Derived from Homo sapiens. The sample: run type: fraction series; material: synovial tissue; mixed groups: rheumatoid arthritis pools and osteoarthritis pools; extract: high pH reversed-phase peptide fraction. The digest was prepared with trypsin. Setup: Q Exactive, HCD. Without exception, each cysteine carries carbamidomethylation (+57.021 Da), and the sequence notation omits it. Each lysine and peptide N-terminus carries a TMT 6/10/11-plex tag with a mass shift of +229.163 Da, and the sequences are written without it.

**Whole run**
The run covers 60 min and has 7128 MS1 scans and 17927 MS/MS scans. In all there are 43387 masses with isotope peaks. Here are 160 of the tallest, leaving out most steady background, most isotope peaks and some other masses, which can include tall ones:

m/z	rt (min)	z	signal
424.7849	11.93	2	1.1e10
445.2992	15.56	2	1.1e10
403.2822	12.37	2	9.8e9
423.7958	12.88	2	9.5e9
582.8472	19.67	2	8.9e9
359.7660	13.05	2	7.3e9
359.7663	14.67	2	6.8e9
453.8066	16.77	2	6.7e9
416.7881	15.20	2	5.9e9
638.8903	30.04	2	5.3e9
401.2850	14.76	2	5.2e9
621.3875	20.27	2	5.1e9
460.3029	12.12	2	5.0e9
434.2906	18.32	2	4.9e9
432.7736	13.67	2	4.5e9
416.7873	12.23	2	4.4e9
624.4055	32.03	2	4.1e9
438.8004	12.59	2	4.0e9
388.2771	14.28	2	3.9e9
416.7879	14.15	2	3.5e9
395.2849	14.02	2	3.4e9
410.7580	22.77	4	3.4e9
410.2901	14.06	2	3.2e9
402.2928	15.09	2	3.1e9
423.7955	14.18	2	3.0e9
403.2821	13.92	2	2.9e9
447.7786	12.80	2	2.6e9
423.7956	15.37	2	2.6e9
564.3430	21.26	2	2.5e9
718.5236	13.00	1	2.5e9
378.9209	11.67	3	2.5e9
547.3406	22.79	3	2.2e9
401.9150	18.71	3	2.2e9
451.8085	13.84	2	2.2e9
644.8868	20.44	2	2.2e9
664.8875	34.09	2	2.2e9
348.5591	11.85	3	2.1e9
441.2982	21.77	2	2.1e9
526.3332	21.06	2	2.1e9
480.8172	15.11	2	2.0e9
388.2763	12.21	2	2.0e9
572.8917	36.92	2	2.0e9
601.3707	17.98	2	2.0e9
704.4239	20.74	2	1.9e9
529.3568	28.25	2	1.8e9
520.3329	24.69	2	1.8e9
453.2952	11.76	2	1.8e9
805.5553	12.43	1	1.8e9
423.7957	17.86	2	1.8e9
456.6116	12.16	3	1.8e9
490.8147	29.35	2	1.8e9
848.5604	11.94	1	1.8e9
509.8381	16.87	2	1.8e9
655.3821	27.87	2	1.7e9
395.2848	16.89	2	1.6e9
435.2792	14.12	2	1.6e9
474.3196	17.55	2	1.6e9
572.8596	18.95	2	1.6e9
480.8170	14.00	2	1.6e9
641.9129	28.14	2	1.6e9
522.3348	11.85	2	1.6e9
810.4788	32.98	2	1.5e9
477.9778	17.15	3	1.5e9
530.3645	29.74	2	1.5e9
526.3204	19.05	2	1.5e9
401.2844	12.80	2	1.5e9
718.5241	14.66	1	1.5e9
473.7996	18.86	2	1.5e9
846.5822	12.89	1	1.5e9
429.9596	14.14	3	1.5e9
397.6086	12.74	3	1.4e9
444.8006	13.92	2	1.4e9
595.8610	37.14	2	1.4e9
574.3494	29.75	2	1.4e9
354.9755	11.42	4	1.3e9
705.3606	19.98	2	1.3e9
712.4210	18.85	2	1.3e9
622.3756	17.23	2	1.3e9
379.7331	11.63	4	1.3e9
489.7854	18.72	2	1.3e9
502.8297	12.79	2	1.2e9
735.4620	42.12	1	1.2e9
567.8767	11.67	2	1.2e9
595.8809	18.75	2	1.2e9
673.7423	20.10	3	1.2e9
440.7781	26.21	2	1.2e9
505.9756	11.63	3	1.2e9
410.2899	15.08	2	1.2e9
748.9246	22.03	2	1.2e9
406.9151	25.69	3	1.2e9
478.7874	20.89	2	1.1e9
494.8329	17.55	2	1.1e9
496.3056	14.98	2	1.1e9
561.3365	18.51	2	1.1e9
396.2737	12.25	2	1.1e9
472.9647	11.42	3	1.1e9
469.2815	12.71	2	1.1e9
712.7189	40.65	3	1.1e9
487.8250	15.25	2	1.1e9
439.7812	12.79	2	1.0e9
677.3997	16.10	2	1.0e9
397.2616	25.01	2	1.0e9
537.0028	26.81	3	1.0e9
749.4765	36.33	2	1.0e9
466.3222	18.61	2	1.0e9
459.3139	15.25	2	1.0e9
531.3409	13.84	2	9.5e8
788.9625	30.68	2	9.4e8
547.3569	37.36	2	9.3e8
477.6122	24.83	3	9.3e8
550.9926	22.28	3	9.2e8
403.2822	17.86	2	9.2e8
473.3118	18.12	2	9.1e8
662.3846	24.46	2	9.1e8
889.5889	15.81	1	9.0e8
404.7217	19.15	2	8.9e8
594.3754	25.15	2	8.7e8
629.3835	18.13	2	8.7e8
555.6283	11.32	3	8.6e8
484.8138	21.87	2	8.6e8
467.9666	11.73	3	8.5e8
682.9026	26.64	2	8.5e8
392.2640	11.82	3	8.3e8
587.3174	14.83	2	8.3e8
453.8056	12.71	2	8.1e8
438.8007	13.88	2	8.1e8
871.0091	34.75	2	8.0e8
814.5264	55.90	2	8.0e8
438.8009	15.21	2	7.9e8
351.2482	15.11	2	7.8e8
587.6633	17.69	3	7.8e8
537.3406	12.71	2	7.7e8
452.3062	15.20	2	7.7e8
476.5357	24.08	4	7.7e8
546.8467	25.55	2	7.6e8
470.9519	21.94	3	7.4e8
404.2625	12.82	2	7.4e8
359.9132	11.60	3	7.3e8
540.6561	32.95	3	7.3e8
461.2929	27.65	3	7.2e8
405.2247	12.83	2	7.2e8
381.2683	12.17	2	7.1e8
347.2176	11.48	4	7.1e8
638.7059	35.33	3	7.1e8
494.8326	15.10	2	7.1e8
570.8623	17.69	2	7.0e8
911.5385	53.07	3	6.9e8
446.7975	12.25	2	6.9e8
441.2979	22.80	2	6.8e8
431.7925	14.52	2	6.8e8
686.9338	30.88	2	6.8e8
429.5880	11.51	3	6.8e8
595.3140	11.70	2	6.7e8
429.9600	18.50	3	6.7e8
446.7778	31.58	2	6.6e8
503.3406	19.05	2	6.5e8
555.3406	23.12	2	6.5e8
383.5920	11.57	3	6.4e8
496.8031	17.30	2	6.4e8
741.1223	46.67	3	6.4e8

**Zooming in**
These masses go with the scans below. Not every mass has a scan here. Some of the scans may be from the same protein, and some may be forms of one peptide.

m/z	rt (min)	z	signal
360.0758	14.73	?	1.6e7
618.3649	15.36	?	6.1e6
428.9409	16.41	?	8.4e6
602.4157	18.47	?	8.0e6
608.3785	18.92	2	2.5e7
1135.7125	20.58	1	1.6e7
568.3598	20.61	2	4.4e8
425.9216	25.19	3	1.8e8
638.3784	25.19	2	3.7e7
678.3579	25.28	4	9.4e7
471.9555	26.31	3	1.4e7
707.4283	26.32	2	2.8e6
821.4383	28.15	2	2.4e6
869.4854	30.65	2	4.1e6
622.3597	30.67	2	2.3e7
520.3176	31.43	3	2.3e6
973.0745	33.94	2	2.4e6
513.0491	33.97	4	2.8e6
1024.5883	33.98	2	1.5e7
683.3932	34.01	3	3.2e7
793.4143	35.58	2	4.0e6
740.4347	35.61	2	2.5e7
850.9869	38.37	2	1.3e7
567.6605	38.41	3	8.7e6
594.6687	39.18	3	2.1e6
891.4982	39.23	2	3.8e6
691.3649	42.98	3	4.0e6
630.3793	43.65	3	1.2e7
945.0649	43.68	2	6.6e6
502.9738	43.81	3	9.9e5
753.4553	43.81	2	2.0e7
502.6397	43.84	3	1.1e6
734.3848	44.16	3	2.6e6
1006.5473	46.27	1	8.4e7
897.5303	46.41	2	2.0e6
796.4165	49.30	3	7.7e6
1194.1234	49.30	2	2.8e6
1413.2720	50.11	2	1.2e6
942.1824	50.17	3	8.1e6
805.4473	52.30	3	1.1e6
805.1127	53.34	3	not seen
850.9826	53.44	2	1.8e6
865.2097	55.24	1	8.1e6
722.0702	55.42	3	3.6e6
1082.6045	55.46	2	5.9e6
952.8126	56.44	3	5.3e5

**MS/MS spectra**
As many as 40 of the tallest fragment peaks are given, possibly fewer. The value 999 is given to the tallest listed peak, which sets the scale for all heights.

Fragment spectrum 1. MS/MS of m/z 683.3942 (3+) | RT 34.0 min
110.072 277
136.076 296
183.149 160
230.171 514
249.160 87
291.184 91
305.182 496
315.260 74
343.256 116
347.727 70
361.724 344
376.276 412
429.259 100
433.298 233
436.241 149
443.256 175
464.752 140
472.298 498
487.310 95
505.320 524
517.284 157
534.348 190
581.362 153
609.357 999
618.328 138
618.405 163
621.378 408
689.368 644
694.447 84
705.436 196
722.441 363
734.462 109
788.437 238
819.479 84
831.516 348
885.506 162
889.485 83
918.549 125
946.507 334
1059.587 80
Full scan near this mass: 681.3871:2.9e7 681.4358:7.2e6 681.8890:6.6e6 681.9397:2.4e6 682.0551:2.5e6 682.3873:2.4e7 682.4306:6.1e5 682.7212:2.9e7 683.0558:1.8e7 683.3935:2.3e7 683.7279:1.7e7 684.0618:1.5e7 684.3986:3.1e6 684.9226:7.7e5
Assignment: TADTAVTGLASPLSTGK, secure
Protein: Collagen alpha-1(XV) chain (COL15A1, P39059)
Assignments: tag ion = 230.171; y1 = 376.276; y2 = 433.298; b3 = 517.284; y3 = 534.348; b4 = 618.328; y4 = 621.378; b5 = 689.368; y5 = 734.462; b6 = 788.437; y6 = 831.516; b7 = 889.485; y7 = 918.549; b8 = 946.507; b9 = 1059.587
Probable co-eluting peptide: LEHLYLNNNSIEK [z=3] - b2 = 472.298; y2 = 505.320; b3 = 609.357; y3 = 618.405; y4 = 705.436; b4 = 722.441; y5 = 819.479; b5 = 885.506

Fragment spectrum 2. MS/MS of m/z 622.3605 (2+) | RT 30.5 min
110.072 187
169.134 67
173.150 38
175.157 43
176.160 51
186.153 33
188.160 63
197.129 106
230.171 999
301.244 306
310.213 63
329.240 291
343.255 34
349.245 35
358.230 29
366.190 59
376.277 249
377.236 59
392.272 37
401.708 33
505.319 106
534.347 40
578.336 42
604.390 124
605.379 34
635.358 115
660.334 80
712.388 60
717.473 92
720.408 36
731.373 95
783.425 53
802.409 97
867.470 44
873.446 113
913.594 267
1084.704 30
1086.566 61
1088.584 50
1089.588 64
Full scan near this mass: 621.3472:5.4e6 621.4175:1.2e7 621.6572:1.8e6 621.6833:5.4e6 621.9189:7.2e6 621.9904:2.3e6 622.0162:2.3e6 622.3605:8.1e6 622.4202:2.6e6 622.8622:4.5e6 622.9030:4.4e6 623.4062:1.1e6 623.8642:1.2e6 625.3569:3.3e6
Assignment: FFGEGTK, probable
Protein: Apolipoprotein B-100 (APOB, P04114)
Assignments: tag ion = 230.171; a1 = 349.245; y1 = 376.277; b1 = 377.236; y3 = 534.347; y5 = 720.408; y6 = 867.470

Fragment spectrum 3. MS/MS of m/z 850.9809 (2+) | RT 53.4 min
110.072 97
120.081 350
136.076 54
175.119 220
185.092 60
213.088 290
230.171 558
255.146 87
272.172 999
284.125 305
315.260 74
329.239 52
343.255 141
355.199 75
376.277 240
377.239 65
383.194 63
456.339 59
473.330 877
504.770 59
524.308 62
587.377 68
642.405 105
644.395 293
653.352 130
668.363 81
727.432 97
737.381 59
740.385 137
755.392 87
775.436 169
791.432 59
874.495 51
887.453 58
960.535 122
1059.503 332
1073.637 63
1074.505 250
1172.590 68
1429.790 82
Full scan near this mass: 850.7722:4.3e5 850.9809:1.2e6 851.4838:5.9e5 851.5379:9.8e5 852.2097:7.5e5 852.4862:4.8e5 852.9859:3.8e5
Assignment: ILGEFGNLIAGDPR, secure
Protein: AP-2 complex subunit alpha-2 (AP2A2, O94973) (or a close relative)
Assignments: immonium F = 120.081; y1 = 175.119; tag ion = 230.171; y2-17 = 255.146; y2 = 272.172; a1 = 315.260; b1 = 343.255; b2 = 456.339; b4 = 642.405; b7 = 960.535; b12 = 1429.790

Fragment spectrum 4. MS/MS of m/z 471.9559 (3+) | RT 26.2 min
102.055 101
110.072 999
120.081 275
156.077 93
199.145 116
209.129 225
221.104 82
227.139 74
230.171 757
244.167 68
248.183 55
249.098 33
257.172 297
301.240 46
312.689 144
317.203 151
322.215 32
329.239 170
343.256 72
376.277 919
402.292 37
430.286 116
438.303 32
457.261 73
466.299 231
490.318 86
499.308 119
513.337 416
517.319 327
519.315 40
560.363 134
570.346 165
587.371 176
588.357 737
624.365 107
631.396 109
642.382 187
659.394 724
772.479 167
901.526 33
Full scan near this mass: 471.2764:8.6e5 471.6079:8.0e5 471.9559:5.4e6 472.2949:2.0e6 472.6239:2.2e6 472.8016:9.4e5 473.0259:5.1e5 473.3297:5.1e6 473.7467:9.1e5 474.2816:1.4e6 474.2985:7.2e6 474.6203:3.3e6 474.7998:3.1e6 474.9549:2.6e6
Assignment: SISAALEHK, secure
Protein: Apolipoprotein B-100 (APOB, P04114)
Assignments: immonium E = 102.055; immonium H = 110.072; tag ion = 230.171; y2(2+) = 257.172; y3-18(2+) = 312.689; b1 = 317.203; y1 = 376.277; a2 = 402.292; b2 = 430.286; b3-18 = 499.308; y2 = 513.337; b3 = 517.319; a4 = 560.363; b4-18 = 570.346; b4 = 588.357; y3-18 = 624.365; a5 = 631.396; y3 = 642.382; b5 = 659.394; b6 = 772.479; b7 = 901.526

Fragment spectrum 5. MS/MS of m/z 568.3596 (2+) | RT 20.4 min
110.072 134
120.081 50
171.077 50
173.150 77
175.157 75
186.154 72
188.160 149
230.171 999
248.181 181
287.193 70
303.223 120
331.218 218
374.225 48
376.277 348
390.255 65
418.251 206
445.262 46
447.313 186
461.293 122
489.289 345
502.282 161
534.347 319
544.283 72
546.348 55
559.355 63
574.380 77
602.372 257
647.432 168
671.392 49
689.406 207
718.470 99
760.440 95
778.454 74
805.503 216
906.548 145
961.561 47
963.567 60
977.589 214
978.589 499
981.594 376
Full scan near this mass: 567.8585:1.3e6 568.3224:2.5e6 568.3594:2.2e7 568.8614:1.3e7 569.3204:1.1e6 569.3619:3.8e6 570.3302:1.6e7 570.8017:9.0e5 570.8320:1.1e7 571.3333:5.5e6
Assignment: TSALSAK, secure
Protein: Vitamin D-binding protein (GC, P02774) (or a close relative)
Assignments: tag ion = 230.171; a1 = 303.223; b1 = 331.218; y1 = 376.277; a2 = 390.255; b2 = 418.251; y2 = 447.313; a3 = 461.293; b3 = 489.289; y3 = 534.347; precursor-18(2+) = 559.355; a4 = 574.380; b4 = 602.372; y4 = 647.432; b5-18 = 671.392; b5 = 689.406; y5 = 718.470; b6 = 760.440; y6 = 805.503

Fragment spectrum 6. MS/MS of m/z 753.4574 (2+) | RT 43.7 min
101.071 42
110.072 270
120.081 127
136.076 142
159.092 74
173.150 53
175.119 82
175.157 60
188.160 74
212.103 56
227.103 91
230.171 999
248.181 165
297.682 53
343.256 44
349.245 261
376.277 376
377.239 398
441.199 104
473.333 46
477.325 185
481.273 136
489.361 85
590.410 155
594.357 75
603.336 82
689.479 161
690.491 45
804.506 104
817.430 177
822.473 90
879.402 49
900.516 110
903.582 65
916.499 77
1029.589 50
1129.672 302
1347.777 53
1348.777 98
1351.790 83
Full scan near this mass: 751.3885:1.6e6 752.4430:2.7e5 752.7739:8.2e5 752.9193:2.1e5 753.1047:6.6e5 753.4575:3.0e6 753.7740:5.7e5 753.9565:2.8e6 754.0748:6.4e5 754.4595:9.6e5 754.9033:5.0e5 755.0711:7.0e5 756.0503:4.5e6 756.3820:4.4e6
Assignment: FPEVDVLTK, secure
Protein: Apolipoprotein B-100 (APOB, P04114)
Assignments: immonium F = 120.081; internal PE = 227.103; tag ion = 230.171; a1 = 349.245; y1 = 376.277; b1 = 377.239; internal PEVD = 441.199; y2 = 477.325; y3 = 590.410; b3 = 603.336; y4 = 689.479; y5 = 804.506; b5 = 817.430; y6 = 903.582; b6 = 916.499; b7 = 1029.589; y8 = 1129.672

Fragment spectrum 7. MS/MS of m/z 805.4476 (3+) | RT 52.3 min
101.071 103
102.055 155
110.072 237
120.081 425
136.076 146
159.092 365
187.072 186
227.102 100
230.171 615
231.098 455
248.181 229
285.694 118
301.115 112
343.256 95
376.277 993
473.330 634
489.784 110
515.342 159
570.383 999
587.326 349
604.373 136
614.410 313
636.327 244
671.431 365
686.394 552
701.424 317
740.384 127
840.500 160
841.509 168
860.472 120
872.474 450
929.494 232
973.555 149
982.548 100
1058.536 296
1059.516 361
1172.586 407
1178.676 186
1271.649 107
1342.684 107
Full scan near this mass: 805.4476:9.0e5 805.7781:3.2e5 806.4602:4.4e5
Assignment: IEDVWGENVALTWTPPK selected as M+1, secure
Protein: Myosin-binding protein C, slow-type (MYBPC1, Q00872)
Assignments: immonium E = 102.055; immonium W = 159.092; internal GE = 187.072; tag ion = 230.171; y3(2+) = 285.694; internal GEN = 301.115; b1 = 343.256; y1 = 376.277; y2 = 473.330; y3 = 570.383; b3 = 587.326; y4 = 671.431; b4 = 686.394; b5 = 872.474; b6 = 929.494; b7 = 1058.536; b8 = 1172.586; b9 = 1271.649; b10 = 1342.684

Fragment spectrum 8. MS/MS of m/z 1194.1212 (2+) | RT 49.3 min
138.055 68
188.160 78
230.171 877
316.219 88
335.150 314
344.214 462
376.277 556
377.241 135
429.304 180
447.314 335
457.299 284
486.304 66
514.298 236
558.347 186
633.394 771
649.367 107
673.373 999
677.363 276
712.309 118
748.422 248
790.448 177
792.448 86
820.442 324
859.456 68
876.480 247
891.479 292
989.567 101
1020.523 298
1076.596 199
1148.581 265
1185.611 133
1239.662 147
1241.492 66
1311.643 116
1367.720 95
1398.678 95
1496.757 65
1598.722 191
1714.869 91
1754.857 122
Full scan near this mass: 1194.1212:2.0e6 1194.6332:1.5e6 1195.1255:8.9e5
Assignment: NLTDFAEQYSIQDWAK, secure
Protein: Apolipoprotein B-100 (APOB, P04114)
Assignments: tag ion = 230.171; a1 = 316.219; b1 = 344.214; y1 = 376.277; a2 = 429.304; y2 = 447.314; b2 = 457.299; b3 = 558.347; y3 = 633.394; b4 = 673.373; y4 = 748.422; a5 = 792.448; b5 = 820.442; y5-17 = 859.456; y5 = 876.480; b6 = 891.479; y6 = 989.567; b7 = 1020.523; y7 = 1076.596; b8 = 1148.581; precursor-17(2+) = 1185.611; y8 = 1239.662; b9 = 1311.643; y9 = 1367.720; b10 = 1398.678; y10 = 1496.757; y12 = 1714.869; b13 = 1754.857

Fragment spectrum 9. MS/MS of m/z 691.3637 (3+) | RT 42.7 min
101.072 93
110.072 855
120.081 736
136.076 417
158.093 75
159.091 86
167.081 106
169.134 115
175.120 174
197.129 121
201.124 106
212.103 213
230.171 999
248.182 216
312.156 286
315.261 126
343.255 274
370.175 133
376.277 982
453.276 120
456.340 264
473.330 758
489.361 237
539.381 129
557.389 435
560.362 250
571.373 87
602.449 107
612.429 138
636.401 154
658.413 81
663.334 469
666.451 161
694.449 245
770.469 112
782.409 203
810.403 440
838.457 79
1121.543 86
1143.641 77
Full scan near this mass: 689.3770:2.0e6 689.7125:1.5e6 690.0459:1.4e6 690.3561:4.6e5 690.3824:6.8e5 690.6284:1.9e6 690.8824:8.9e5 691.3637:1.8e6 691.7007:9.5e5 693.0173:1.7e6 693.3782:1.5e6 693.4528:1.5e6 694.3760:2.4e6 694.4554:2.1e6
Assignment: MTSNFPVDLSDYPK, secure
Protein: Apolipoprotein B-100 (APOB, P04114)
Assignments: immonium F = 120.081; immonium Y = 136.076; tag ion = 230.171; internal PVD = 312.156; y1 = 376.277; y2 = 473.330; y3 = 636.401; b4 = 663.334; a5 = 782.409; b5 = 810.403; y5 = 838.457; b8 = 1121.543

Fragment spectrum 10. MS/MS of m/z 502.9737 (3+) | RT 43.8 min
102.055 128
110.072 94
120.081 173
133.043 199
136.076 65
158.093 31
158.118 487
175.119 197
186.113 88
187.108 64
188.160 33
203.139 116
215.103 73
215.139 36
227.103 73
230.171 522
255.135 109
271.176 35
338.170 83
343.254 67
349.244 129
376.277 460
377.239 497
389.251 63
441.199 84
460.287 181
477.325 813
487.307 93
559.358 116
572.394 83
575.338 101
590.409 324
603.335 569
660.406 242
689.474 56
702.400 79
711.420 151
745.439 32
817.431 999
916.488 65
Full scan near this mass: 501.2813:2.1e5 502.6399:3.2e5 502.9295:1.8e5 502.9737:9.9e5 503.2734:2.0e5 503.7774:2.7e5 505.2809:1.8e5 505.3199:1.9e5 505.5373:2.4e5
Assignment: FPEVDVLTK selected as M+1, secure
Protein: Apolipoprotein B-100 (APOB, P04114)
Assignments: immonium E = 102.055; immonium F = 120.081; internal VD-28 = 187.108; internal VD = 215.103; internal LT = 215.139; internal PE = 227.103; tag ion = 230.171; a1 = 349.244; y1 = 376.277; b1 = 377.239; internal PEVD = 441.199; y2 = 477.325; y3-18 = 572.394; a3 = 575.338; y3 = 590.409; b3 = 603.335; y4 = 689.474; b4 = 702.400; b5 = 817.431

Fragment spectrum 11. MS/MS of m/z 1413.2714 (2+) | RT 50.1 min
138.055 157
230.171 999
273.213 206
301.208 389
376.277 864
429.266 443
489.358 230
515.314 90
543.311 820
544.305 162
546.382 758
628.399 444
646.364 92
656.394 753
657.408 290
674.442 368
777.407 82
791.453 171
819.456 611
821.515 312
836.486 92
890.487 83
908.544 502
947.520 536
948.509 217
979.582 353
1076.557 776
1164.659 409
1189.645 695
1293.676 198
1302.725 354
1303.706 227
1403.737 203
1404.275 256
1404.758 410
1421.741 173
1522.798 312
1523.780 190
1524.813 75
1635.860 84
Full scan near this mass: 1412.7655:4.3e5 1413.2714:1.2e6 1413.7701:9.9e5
Assignment: AQNLYQELLTQEGQASFQGLK selected as M+1, secure
Protein: Apolipoprotein B-100 (APOB, P04114)
Assignments: tag ion = 230.171; a1 = 273.213; b1 = 301.208; y1 = 376.277; b2 = 429.266; y2 = 489.358; a3 = 515.314; b3 = 543.311; y3 = 546.382; a4 = 628.399; b4 = 656.394; y4-17 = 657.408; y4 = 674.442; b5 = 819.456; y5 = 821.515; y6 = 908.544; b6 = 947.520; y7 = 979.582; b7 = 1076.557; y9 = 1164.659; b8 = 1189.645; b9 = 1302.725; y12 = 1522.798

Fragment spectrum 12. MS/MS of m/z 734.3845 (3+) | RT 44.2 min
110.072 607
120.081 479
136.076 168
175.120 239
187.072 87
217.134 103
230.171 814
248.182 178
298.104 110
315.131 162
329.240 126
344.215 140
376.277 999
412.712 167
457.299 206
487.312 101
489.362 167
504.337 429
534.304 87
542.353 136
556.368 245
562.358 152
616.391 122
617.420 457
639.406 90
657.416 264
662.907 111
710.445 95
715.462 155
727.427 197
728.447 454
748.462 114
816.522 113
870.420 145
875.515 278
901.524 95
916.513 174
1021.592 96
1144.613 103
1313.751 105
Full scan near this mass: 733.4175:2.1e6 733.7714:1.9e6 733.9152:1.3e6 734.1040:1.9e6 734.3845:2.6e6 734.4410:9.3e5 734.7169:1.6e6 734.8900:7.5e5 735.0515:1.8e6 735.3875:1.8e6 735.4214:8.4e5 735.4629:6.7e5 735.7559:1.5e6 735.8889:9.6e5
Assignment: NLVTAFSNM[Oxidation]DDMLQK, probable
Protein: Collagen alpha-1(XV) chain (COL15A1, P39059)
Assignments: immonium F = 120.081; tag ion = 230.171; b1 = 344.215; y1 = 376.277; b2 = 457.299; y2-17 = 487.312; y2 = 504.337; b3 = 556.368; y3 = 617.420; b4-18 = 639.406; b4 = 657.416; b5-18 = 710.445; b5 = 728.447; y4 = 748.462; b6 = 875.515

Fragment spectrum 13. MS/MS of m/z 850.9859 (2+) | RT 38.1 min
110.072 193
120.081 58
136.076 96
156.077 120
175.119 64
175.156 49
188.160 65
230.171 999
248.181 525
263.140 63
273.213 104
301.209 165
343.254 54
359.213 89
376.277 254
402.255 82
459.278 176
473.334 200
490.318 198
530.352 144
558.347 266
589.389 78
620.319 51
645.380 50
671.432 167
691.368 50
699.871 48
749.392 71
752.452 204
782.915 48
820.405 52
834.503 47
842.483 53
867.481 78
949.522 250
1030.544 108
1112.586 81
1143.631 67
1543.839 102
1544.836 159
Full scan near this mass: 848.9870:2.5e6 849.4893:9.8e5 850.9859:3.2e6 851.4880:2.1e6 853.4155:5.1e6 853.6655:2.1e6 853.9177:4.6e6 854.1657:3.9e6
Assignment: ATGVLYDYVNK, secure
Protein: Apolipoprotein B-100 (APOB, P04114)
Assignments: immonium Y = 136.076; tag ion = 230.171; internal YV = 263.140; a1 = 273.213; b1 = 301.209; y1 = 376.277; b2 = 402.255; b3 = 459.278; y2 = 490.318; a4 = 530.352; b4 = 558.347; y3 = 589.389; b5 = 671.432; y4 = 752.452; b6 = 834.503; y5 = 867.481; b7 = 949.522; y6 = 1030.544; b8 = 1112.586; y7 = 1143.631

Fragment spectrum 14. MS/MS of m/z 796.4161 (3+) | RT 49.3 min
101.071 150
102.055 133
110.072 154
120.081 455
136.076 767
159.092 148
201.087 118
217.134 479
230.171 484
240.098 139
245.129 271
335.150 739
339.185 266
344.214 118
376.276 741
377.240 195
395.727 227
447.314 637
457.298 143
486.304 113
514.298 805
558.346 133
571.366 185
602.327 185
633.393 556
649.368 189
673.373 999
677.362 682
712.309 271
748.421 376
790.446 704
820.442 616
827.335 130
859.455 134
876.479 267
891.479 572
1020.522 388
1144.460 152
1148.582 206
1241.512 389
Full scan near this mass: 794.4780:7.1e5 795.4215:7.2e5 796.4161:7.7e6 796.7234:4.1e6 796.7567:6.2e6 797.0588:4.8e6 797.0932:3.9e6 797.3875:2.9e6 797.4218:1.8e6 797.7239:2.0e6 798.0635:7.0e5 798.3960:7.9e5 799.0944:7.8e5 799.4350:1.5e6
The same neutral mass as scan 8, in a different charge state and at about the same time. Recurring here: that scan's b6, b7, b8, y1, y2, y3, y4 and y5.
Assignment: NLTDFAEQYSIQDWAK, secure
Protein: Apolipoprotein B-100 (APOB, P04114)
Assignments: immonium Q = 101.071; immonium E = 102.055; immonium F = 120.081; immonium Y = 136.076; immonium W = 159.092; internal AE = 201.087; tag ion = 230.171; b1 = 344.214; y1 = 376.276; y2 = 447.314; b2 = 457.298; b3 = 558.346; y3 = 633.393; b4 = 673.373; y4 = 748.421; b5 = 820.442; y5-17 = 859.455; y5 = 876.479; b6 = 891.479; b7 = 1020.522; b8 = 1148.582

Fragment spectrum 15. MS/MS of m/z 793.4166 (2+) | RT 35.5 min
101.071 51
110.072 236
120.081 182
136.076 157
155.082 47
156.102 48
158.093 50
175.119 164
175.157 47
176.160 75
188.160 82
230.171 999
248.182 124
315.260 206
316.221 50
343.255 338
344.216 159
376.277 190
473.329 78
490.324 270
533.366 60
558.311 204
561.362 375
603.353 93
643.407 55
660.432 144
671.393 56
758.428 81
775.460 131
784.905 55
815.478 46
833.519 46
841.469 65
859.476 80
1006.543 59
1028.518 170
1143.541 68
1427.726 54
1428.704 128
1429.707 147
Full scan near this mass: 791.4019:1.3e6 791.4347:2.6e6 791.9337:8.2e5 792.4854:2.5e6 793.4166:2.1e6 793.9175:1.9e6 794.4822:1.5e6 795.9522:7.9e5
Assignment: NVDLSTFYQNR, secure
Protein: Mitochondrial import receptor subunit TOM70 (TOMM70, O94826)
Assignments: immonium Q = 101.071; immonium F = 120.081; immonium Y = 136.076; y1-17 = 158.093; y1 = 175.119; tag ion = 230.171; a1 = 316.221; b1 = 344.216; b3 = 558.311; b4 = 671.393; b5 = 758.428; precursor-17(2+) = 784.905; b6-18 = 841.469; b6 = 859.476; b7 = 1006.543; y8 = 1028.518; y9 = 1143.541

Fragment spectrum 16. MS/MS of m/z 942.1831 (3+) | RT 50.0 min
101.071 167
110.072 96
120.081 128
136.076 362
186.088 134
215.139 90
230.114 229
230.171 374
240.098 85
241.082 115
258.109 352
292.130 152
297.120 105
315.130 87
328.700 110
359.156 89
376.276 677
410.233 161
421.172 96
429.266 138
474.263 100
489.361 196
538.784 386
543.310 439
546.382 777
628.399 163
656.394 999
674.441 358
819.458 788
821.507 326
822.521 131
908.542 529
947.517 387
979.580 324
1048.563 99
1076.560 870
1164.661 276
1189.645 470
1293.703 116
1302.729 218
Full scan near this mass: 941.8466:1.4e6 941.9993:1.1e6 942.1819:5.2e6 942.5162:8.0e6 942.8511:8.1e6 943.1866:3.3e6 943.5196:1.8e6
Assignment: AQNLYQELLTQEGQASFQGLK, secure
Protein: Apolipoprotein B-100 (APOB, P04114)
Assignments: immonium Q = 101.071; immonium F = 120.081; immonium Y = 136.076; internal GQ = 186.088; internal LT = 215.139; internal TQ = 230.114; tag ion = 230.171; internal QE-18 = 240.098; internal QE = 258.109; internal YQ = 292.130; internal QEG-18 = 297.120; internal QEG = 315.130; internal TQE = 359.156; y1 = 376.276; internal YQE = 421.172; b2 = 429.266; y2 = 489.361; b3 = 543.310; y3 = 546.382; a4 = 628.399; b4 = 656.394; y4 = 674.441; b5 = 819.458; y5 = 821.507; y6 = 908.542; b6 = 947.517; y7 = 979.580; a7 = 1048.563; b7 = 1076.560; y9 = 1164.661; b8 = 1189.645; y10 = 1293.703; b9 = 1302.729

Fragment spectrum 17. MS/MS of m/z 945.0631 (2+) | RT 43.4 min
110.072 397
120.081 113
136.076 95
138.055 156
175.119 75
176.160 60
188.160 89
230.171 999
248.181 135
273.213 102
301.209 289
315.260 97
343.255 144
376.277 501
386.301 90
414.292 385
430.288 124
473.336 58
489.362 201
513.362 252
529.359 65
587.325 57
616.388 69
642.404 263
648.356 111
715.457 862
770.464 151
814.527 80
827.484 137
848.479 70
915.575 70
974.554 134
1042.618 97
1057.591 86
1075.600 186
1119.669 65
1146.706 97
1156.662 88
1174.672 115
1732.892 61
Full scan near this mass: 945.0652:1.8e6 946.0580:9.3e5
Assignment: ALVEQGFTVPEIK, secure
Protein: Apolipoprotein B-100 (APOB, P04114)
Assignments: immonium F = 120.081; tag ion = 230.171; a1 = 273.213; b1 = 301.209; y1 = 376.277; a2 = 386.301; b2 = 414.292; y2 = 489.362; b3 = 513.362; b4 = 642.404; y4 = 715.457; b5 = 770.464; y5 = 814.527; b6 = 827.484; y6 = 915.575; b7 = 974.554; b8-18 = 1057.591; b8 = 1075.600; y8 = 1119.669; b9-18 = 1156.662; b9 = 1174.672

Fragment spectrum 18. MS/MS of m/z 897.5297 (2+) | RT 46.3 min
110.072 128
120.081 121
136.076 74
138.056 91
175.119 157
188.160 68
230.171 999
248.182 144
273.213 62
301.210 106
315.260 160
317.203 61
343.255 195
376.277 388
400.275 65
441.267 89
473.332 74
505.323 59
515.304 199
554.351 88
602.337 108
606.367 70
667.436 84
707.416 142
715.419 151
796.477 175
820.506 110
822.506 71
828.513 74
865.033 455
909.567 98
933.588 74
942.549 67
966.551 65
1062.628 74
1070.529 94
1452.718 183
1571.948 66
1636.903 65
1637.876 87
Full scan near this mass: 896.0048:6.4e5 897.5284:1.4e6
Assignment: AVDSLLNFETVK, secure
Protein: ATP-binding cassette sub-family B member 6 (ABCB6, Q9NP58)
Assignments: immonium F = 120.081; tag ion = 230.171; a1 = 273.213; b1 = 301.210; y1 = 376.277; b2 = 400.275; b3 = 515.304; b4 = 602.337; b5 = 715.419; b6 = 828.513; b7 = 942.549; y6 = 966.551

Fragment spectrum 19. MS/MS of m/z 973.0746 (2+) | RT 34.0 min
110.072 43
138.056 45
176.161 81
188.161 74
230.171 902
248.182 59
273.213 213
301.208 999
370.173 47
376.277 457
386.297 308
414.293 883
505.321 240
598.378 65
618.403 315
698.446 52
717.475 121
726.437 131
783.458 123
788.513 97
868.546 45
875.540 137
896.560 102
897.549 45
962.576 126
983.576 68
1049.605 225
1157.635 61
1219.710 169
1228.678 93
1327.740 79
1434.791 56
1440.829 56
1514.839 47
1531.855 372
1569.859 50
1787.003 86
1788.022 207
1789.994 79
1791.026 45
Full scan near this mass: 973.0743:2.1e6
Assignment: ALPSQGLSSSAVLEK, secure
Protein: Sphingosine-1-phosphate lyase 1 (SGPL1, O95470)
Assignments: tag ion = 230.171; a1 = 273.213; b1 = 301.208; internal PSQG = 370.173; y1 = 376.277; a2 = 386.297; b2 = 414.293; y2 = 505.321; b4 = 598.378; y3 = 618.403; a5 = 698.446; y4 = 717.475; b5 = 726.437; b6 = 783.458; y5 = 788.513; y6 = 875.540; y7 = 962.576; b8 = 983.576; y8 = 1049.605; b10 = 1157.635; y10 = 1219.710; b11 = 1228.678; b12 = 1327.740; y12 = 1434.791; b13 = 1440.829; y13-17 = 1514.839; y13 = 1531.855; b14 = 1569.859

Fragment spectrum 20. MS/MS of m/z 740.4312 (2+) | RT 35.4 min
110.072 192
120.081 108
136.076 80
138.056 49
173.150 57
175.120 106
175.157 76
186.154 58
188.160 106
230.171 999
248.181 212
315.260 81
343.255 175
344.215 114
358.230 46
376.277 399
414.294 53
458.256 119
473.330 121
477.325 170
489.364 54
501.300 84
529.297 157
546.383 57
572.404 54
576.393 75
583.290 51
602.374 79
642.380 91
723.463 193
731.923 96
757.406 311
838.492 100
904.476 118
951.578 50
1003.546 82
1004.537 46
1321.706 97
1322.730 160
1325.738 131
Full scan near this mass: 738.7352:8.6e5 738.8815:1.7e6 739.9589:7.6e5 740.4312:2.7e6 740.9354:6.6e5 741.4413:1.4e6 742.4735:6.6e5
Assignment: NNALDFVTK, secure
Protein: Apolipoprotein B-100 (APOB, P04114)
Assignments: immonium F = 120.081; tag ion = 230.171; b1 = 344.215; y1 = 376.277; b2 = 458.256; y2 = 477.325; a3 = 501.300; b3 = 529.297; y3 = 576.393; b4 = 642.380; y4 = 723.463; precursor-17(2+) = 731.923; b5 = 757.406; y5 = 838.492; b6 = 904.476; y6 = 951.578; b7 = 1003.546

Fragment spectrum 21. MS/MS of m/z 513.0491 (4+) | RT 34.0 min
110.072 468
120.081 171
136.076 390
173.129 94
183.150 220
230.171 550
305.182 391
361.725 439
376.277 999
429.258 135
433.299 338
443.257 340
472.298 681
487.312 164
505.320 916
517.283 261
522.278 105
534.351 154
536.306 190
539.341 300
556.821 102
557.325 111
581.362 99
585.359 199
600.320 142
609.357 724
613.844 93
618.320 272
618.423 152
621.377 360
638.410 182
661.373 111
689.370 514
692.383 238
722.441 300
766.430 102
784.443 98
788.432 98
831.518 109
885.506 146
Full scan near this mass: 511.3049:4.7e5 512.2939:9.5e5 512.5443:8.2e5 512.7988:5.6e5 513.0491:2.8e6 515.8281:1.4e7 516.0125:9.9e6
Assignment: TADTAVTGLASPLSTGK selected as M+1, secure
Protein: Collagen alpha-1(XV) chain (COL15A1, P39059)
Assignments: tag ion = 230.171; y1 = 376.277; y2 = 433.299; b3 = 517.283; y3 = 534.351; b4-18 = 600.320; y4 = 621.377; a5 = 661.373; b5 = 689.370; b6 = 788.432; y6 = 831.518

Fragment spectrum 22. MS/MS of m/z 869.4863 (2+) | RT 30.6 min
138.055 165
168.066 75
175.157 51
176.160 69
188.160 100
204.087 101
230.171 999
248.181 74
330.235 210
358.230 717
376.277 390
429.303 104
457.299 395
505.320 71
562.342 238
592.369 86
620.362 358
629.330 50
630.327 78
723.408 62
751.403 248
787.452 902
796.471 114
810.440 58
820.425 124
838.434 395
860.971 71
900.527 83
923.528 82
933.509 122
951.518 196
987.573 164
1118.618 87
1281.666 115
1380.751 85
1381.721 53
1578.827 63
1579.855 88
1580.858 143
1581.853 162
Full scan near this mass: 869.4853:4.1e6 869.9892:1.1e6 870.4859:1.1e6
Assignment: QVYMSLPQGEK, secure
Protein: Glutamine synthetase (GLUL, P15104)
Assignments: tag ion = 230.171; a1 = 330.235; b1 = 358.230; y1 = 376.277; a2 = 429.303; b2 = 457.299; y2 = 505.320; y3 = 562.342; a3 = 592.369; b3 = 620.362; a4 = 723.408; b4 = 751.403; y5 = 787.452; a5 = 810.440; b5-18 = 820.425; b5 = 838.434; precursor-17(2+) = 860.971; a6 = 923.528; b6-18 = 933.509; b6 = 951.518; y7 = 987.573; y8 = 1118.618; y9 = 1281.666; y10 = 1380.751

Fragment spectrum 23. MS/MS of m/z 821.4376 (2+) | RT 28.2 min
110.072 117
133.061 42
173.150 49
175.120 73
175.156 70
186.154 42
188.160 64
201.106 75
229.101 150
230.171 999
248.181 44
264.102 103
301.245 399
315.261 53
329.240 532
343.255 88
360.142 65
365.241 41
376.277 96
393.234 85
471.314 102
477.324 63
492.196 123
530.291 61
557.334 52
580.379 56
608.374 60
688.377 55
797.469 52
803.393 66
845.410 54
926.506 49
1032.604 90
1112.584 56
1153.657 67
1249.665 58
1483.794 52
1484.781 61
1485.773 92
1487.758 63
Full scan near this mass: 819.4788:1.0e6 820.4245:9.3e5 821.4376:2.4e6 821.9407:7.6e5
Assignment: YHWEHTGLTLR, secure
Protein: Apolipoprotein B-100 (APOB, P04114)
Assignments: immonium H = 110.072; y1 = 175.120; tag ion = 230.171; a1 = 365.241; b1 = 393.234; b2 = 530.291; a3 = 688.377; y7 = 797.469; b4 = 845.410; y8 = 926.506; y9 = 1112.584; y10 = 1249.665

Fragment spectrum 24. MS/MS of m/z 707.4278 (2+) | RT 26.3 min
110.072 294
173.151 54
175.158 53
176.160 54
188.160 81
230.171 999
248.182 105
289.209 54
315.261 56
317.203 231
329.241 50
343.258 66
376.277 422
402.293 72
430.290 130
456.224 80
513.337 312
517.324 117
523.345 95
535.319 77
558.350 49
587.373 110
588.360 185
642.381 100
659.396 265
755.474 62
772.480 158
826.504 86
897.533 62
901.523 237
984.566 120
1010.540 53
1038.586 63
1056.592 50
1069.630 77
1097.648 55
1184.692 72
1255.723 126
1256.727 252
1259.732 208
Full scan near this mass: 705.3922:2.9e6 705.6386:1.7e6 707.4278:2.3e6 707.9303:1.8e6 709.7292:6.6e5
The same neutral mass as scan 4, at another charge and at about the same time. Shared peaks include scan 4's b3, b4, b5, b6, b7, y1, y2 and y3.
Assignment: SISAALEHK, secure
Protein: Apolipoprotein B-100 (APOB, P04114)
Assignments: immonium H = 110.072; tag ion = 230.171; a1 = 289.209; b1 = 317.203; y1 = 376.277; a2 = 402.293; b2 = 430.290; y2 = 513.337; b3 = 517.324; b4 = 588.360; y3 = 642.381; b5 = 659.396; y4 = 755.474; b6 = 772.480; y5 = 826.504; y6 = 897.533; b7 = 901.523; y7 = 984.566; b8 = 1038.586; y8 = 1097.648

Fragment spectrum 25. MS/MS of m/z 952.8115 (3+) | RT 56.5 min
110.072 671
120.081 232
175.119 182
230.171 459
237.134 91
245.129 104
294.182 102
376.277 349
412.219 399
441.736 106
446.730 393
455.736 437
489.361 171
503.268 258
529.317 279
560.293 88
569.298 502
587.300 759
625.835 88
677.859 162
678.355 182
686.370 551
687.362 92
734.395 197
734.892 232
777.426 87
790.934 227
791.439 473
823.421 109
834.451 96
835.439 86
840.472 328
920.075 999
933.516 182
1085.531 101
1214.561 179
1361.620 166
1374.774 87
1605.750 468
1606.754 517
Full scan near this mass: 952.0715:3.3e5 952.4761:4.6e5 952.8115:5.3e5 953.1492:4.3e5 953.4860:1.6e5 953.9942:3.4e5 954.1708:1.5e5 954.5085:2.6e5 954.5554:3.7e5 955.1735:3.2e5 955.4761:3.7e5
Assignment: NQDVHSINLPFFETLQEYFER selected as M+1, secure
Protein: Apolipoprotein B-100 (APOB, P04114)
Assignments: immonium H = 110.072; immonium F = 120.081; y1 = 175.119; tag ion = 230.171; internal VH = 237.134; internal PF = 245.129; b5(2+) = 412.219; b6-18(2+) = 446.730; b6(2+) = 455.736; b7-18(2+) = 503.268; b8-18(2+) = 560.293; b8(2+) = 569.298; b3 = 587.300; b9(2+) = 625.835; b4 = 686.370; b5 = 823.421; y8 = 1085.531; y9 = 1214.561; y10 = 1361.620; y12 = 1605.750; y12 13C = 1606.754

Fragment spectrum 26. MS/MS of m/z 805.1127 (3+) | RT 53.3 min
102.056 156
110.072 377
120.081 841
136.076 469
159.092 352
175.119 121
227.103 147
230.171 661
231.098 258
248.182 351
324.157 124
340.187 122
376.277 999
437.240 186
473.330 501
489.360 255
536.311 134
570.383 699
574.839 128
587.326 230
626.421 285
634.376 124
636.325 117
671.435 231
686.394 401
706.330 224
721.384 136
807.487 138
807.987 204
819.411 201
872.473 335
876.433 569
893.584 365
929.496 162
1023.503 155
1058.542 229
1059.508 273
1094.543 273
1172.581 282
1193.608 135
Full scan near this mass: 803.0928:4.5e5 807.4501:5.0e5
Assignment: IEDVWGENVALTWTPPK, secure
Protein: Myosin-binding protein C, slow-type (MYBPC1, Q00872)
Assignments: immonium E = 102.056; immonium W = 159.092; tag ion = 230.171; y1 = 376.277; y2 = 473.330; y3 = 570.383; b3 = 587.326; y4 = 671.435; b4 = 686.394; b5 = 872.473; b6 = 929.496; b7 = 1058.542; b8 = 1172.581

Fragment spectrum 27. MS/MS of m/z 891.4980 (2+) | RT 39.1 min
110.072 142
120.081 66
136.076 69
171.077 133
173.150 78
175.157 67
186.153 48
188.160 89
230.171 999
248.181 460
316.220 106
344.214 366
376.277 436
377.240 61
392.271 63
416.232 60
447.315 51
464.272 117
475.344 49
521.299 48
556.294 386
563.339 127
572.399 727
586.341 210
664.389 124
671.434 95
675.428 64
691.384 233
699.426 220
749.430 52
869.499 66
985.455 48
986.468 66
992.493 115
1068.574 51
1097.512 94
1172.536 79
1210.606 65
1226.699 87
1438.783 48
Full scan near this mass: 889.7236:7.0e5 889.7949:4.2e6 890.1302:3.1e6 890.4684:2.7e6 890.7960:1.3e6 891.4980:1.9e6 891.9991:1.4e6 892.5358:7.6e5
Assignment: NPN[Deamidated]GYSFSIPVK, secure
Protein: Apolipoprotein B-100 (APOB, P04114)
Assignments: immonium F = 120.081; immonium Y = 136.076; tag ion = 230.171; a1 = 316.220; b1 = 344.214; y1 = 376.277; y2 = 475.344; b3 = 556.294; y3 = 572.399; b8 = 1097.512; b9 = 1210.606; y9 = 1226.699; y11 = 1438.783

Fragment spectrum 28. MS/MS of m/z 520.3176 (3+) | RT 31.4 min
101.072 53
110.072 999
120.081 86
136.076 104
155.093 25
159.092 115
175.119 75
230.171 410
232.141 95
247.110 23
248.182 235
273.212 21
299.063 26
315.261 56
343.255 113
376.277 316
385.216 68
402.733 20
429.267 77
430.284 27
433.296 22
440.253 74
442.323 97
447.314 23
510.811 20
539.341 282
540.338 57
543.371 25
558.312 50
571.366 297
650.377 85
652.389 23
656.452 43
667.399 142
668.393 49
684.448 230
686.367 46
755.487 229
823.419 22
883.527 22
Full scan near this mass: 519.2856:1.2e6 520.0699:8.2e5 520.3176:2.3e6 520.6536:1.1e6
Assignment: LVELAHQYK, secure
Protein: Apolipoprotein B-100 (APOB, P04114)
Assignments: immonium Q = 101.072; immonium H = 110.072; immonium Y = 136.076; tag ion = 230.171; a1 = 315.261; b1 = 343.255; y1 = 376.277; y4(2+) = 402.733; b2 = 442.323; b7(2+) = 510.811; y2 = 539.341; a3 = 543.371; b3 = 571.366; y3-17 = 650.377; a4 = 656.452; y3 = 667.399; b4 = 684.448; b5 = 755.487

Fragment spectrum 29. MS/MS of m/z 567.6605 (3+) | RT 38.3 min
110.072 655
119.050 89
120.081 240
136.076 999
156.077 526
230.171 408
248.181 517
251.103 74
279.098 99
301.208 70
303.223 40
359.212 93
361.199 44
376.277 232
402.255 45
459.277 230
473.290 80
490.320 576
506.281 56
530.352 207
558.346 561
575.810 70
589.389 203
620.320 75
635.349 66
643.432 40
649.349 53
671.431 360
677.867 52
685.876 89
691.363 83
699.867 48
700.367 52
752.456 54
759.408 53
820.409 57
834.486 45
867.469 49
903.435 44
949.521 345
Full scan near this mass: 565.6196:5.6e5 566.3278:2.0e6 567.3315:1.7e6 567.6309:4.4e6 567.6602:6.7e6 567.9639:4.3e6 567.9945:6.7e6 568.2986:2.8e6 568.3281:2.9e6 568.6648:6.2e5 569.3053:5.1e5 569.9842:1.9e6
Same neutral mass as scan 13, in a different charge state and at about the same time. Shared peaks include scan 13's b4, b5, b6, b7, y1, y2, y3 and y4.
Assignment: ATGVLYDYVNK, secure
Protein: Apolipoprotein B-100 (APOB, P04114)
Assignments: immonium Y = 136.076; tag ion = 230.171; internal YD-28 = 251.103; internal YD = 279.098; b1 = 301.208; y1 = 376.277; b2 = 402.255; b3 = 459.277; y2-17 = 473.290; y2 = 490.320; a4 = 530.352; b4 = 558.346; y3 = 589.389; a5 = 643.432; b5 = 671.431; y4 = 752.456; b6 = 834.486; b7 = 949.521

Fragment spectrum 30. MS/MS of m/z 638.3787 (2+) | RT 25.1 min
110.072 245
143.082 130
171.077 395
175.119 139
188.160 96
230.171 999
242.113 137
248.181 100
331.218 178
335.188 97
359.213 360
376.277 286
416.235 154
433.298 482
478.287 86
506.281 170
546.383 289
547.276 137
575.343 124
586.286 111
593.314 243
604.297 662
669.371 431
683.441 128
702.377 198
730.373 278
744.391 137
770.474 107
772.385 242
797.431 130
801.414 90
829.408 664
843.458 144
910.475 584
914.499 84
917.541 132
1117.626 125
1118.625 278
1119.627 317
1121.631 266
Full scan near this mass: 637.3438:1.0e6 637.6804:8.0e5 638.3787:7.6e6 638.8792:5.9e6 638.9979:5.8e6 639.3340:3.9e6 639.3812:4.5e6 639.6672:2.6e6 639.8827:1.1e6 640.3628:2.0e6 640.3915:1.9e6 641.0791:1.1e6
Assignment: EFSHLGK, secure
Protein: Vitamin D-binding protein (GC, P02774)
Assignments: immonium H = 110.072; tag ion = 230.171; a1 = 331.218; b1 = 359.213; y1 = 376.277; y2 = 433.298; a2 = 478.287; b2 = 506.281; y3 = 546.383; b3 = 593.314; y4 = 683.441; a4 = 702.377; b4 = 730.373; y5 = 770.474; b5 = 843.458; y6 = 917.541

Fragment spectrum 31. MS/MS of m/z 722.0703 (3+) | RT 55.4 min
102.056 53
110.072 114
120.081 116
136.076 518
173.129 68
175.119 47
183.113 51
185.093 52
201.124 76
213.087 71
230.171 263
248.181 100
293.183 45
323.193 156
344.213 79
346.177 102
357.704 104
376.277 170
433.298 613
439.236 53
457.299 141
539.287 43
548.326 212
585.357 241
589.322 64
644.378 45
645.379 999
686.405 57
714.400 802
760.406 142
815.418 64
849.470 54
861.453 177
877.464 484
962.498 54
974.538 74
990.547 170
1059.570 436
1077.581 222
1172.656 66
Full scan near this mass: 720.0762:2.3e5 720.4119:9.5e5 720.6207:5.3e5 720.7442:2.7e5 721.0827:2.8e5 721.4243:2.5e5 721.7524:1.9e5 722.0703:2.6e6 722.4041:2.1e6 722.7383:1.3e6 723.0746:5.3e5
Assignment: NIQEYLSILTDPDGK, secure
Protein: Apolipoprotein B-100 (APOB, P04114)
Assignments: immonium E = 102.056; immonium Y = 136.076; internal LS-28 = 173.129; internal LS-18 = 183.113; internal DP-28 = 185.093; internal LS = 201.124; internal DP = 213.087; tag ion = 230.171; y4(2+) = 323.193; b1 = 344.213; y1 = 376.277; y2 = 433.298; b2 = 457.299; y3 = 548.326; b3 = 585.357; y10(2+) = 644.378; y4 = 645.379; a4 = 686.405; b4 = 714.400; y5 = 760.406; a5 = 849.470; y6 = 861.453; b5 = 877.464; y7 = 974.538; b6 = 990.547; b7-18 = 1059.570; b7 = 1077.581; b8-18 = 1172.656

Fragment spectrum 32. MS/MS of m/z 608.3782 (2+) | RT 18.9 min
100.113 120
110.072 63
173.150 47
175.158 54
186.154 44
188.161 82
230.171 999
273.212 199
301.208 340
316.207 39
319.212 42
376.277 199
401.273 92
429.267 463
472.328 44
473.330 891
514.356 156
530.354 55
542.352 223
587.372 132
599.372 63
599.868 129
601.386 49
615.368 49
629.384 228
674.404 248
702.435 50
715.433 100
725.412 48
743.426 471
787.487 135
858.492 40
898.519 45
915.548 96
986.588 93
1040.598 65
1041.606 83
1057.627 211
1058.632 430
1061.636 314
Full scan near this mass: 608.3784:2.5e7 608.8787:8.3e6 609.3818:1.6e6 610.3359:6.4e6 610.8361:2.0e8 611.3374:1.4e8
Assignment: AQLSNPK, secure
Protein: Apolipoprotein B-100 (APOB, P04114)
Assignments: tag ion = 230.171; a1 = 273.212; b1 = 301.208; y1 = 376.277; a2 = 401.273; b2 = 429.267; y2 = 473.330; a3 = 514.356; b3 = 542.352; y3 = 587.372; precursor-18(2+) = 599.372; precursor-17(2+) = 599.868; a4 = 601.386; b4 = 629.384; y4 = 674.404; a5 = 715.433; b5-18 = 725.412; b5 = 743.426; y5 = 787.487; y6-17 = 898.519; y6 = 915.548

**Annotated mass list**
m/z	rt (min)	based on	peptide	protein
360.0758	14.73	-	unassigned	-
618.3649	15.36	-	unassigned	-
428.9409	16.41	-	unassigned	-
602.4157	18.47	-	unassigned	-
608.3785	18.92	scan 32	AQLSNPK	APOB
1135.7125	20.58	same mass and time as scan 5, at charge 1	TSALSAK	GC (or a close relative)
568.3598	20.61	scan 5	TSALSAK	GC (or a close relative)
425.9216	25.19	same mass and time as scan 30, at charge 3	EFSHLGK	GC
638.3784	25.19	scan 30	EFSHLGK	GC
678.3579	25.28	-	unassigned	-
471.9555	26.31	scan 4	SISAALEHK	APOB
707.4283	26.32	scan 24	SISAALEHK	APOB
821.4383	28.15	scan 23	YHWEHTGLTLR	APOB
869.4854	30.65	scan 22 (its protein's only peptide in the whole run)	QVYMSLPQGEK	GLUL (rests on one peptide)
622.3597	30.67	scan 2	FFGEGTK	APOB
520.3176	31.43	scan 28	LVELAHQYK	APOB
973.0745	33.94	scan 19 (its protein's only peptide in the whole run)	ALPSQGLSSSAVLEK	SGPL1 (rests on one peptide)
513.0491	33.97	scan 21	TADTAVTGLASPLSTGK selected as M+1	COL15A1
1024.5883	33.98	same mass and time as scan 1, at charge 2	TADTAVTGLASPLSTGK	COL15A1
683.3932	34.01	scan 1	TADTAVTGLASPLSTGK	COL15A1
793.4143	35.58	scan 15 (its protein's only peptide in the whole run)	NVDLSTFYQNR	TOMM70 (rests on one peptide)
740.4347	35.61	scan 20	NNALDFVTK	APOB
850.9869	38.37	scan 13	ATGVLYDYVNK	APOB
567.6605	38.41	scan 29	ATGVLYDYVNK	APOB
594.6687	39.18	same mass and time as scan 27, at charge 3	NPN[Deamidated]GYSFSIPVK	APOB
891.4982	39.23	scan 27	NPN[Deamidated]GYSFSIPVK	APOB
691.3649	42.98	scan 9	MTSNFPVDLSDYPK	APOB
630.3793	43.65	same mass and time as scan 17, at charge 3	ALVEQGFTVPEIK	APOB
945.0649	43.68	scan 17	ALVEQGFTVPEIK	APOB
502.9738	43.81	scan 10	FPEVDVLTK selected as M+1	APOB
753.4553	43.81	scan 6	FPEVDVLTK	APOB
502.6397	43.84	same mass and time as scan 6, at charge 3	FPEVDVLTK	APOB
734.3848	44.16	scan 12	NLVTAFSNM[Oxidation]DDMLQK	COL15A1
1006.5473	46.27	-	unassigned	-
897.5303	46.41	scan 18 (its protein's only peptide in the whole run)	AVDSLLNFETVK	ABCB6 (rests on one peptide)
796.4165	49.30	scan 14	NLTDFAEQYSIQDWAK	APOB
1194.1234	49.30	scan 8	NLTDFAEQYSIQDWAK	APOB
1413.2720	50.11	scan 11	AQNLYQELLTQEGQASFQGLK selected as M+1	APOB
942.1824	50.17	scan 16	AQNLYQELLTQEGQASFQGLK	APOB
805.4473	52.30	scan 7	IEDVWGENVALTWTPPK selected as M+1	MYBPC1
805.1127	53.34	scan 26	IEDVWGENVALTWTPPK	MYBPC1
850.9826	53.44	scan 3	ILGEFGNLIAGDPR	AP2A2 (or a close relative)
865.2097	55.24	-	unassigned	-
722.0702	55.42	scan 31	NIQEYLSILTDPDGK	APOB
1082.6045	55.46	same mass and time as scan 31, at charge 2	NIQEYLSILTDPDGK	APOB
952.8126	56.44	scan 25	NQDVHSINLPFFETLQEYFER selected as M+1	APOB

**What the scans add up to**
- Scans 1, 12 and 21: 2 peptides of Collagen alpha-1(XV) chain (COL15A1, P39059). These scans cover residues 1133-1147 and 1344-1360 of its 1388 residues.
- Scans 2, 4, 6, 8, 9, 10, 11, 13, 14, 16, 17, 20, 23, 24, 25, 27, 28, 29, 31 and 32: 15 peptides of Apolipoprotein B-100 (APOB, P04114). These scans cover residues 298-304, 1189-1202, 1959-1967, 2063-2083, 2361-2369, 2560-2575, 2579-2591, 2812-2818, 3213-3221, 3713-3724, 3791-3799, 4077-4098, 4148-4168 and 4447-4461 of its 4563 residues.
- Scans 5 and 30: 2 peptides of Vitamin D-binding protein (GC, P02774). These scans cover residues 31-37 and 88-94 of its 474 residues. 1 of the peptides could also come from a close relative.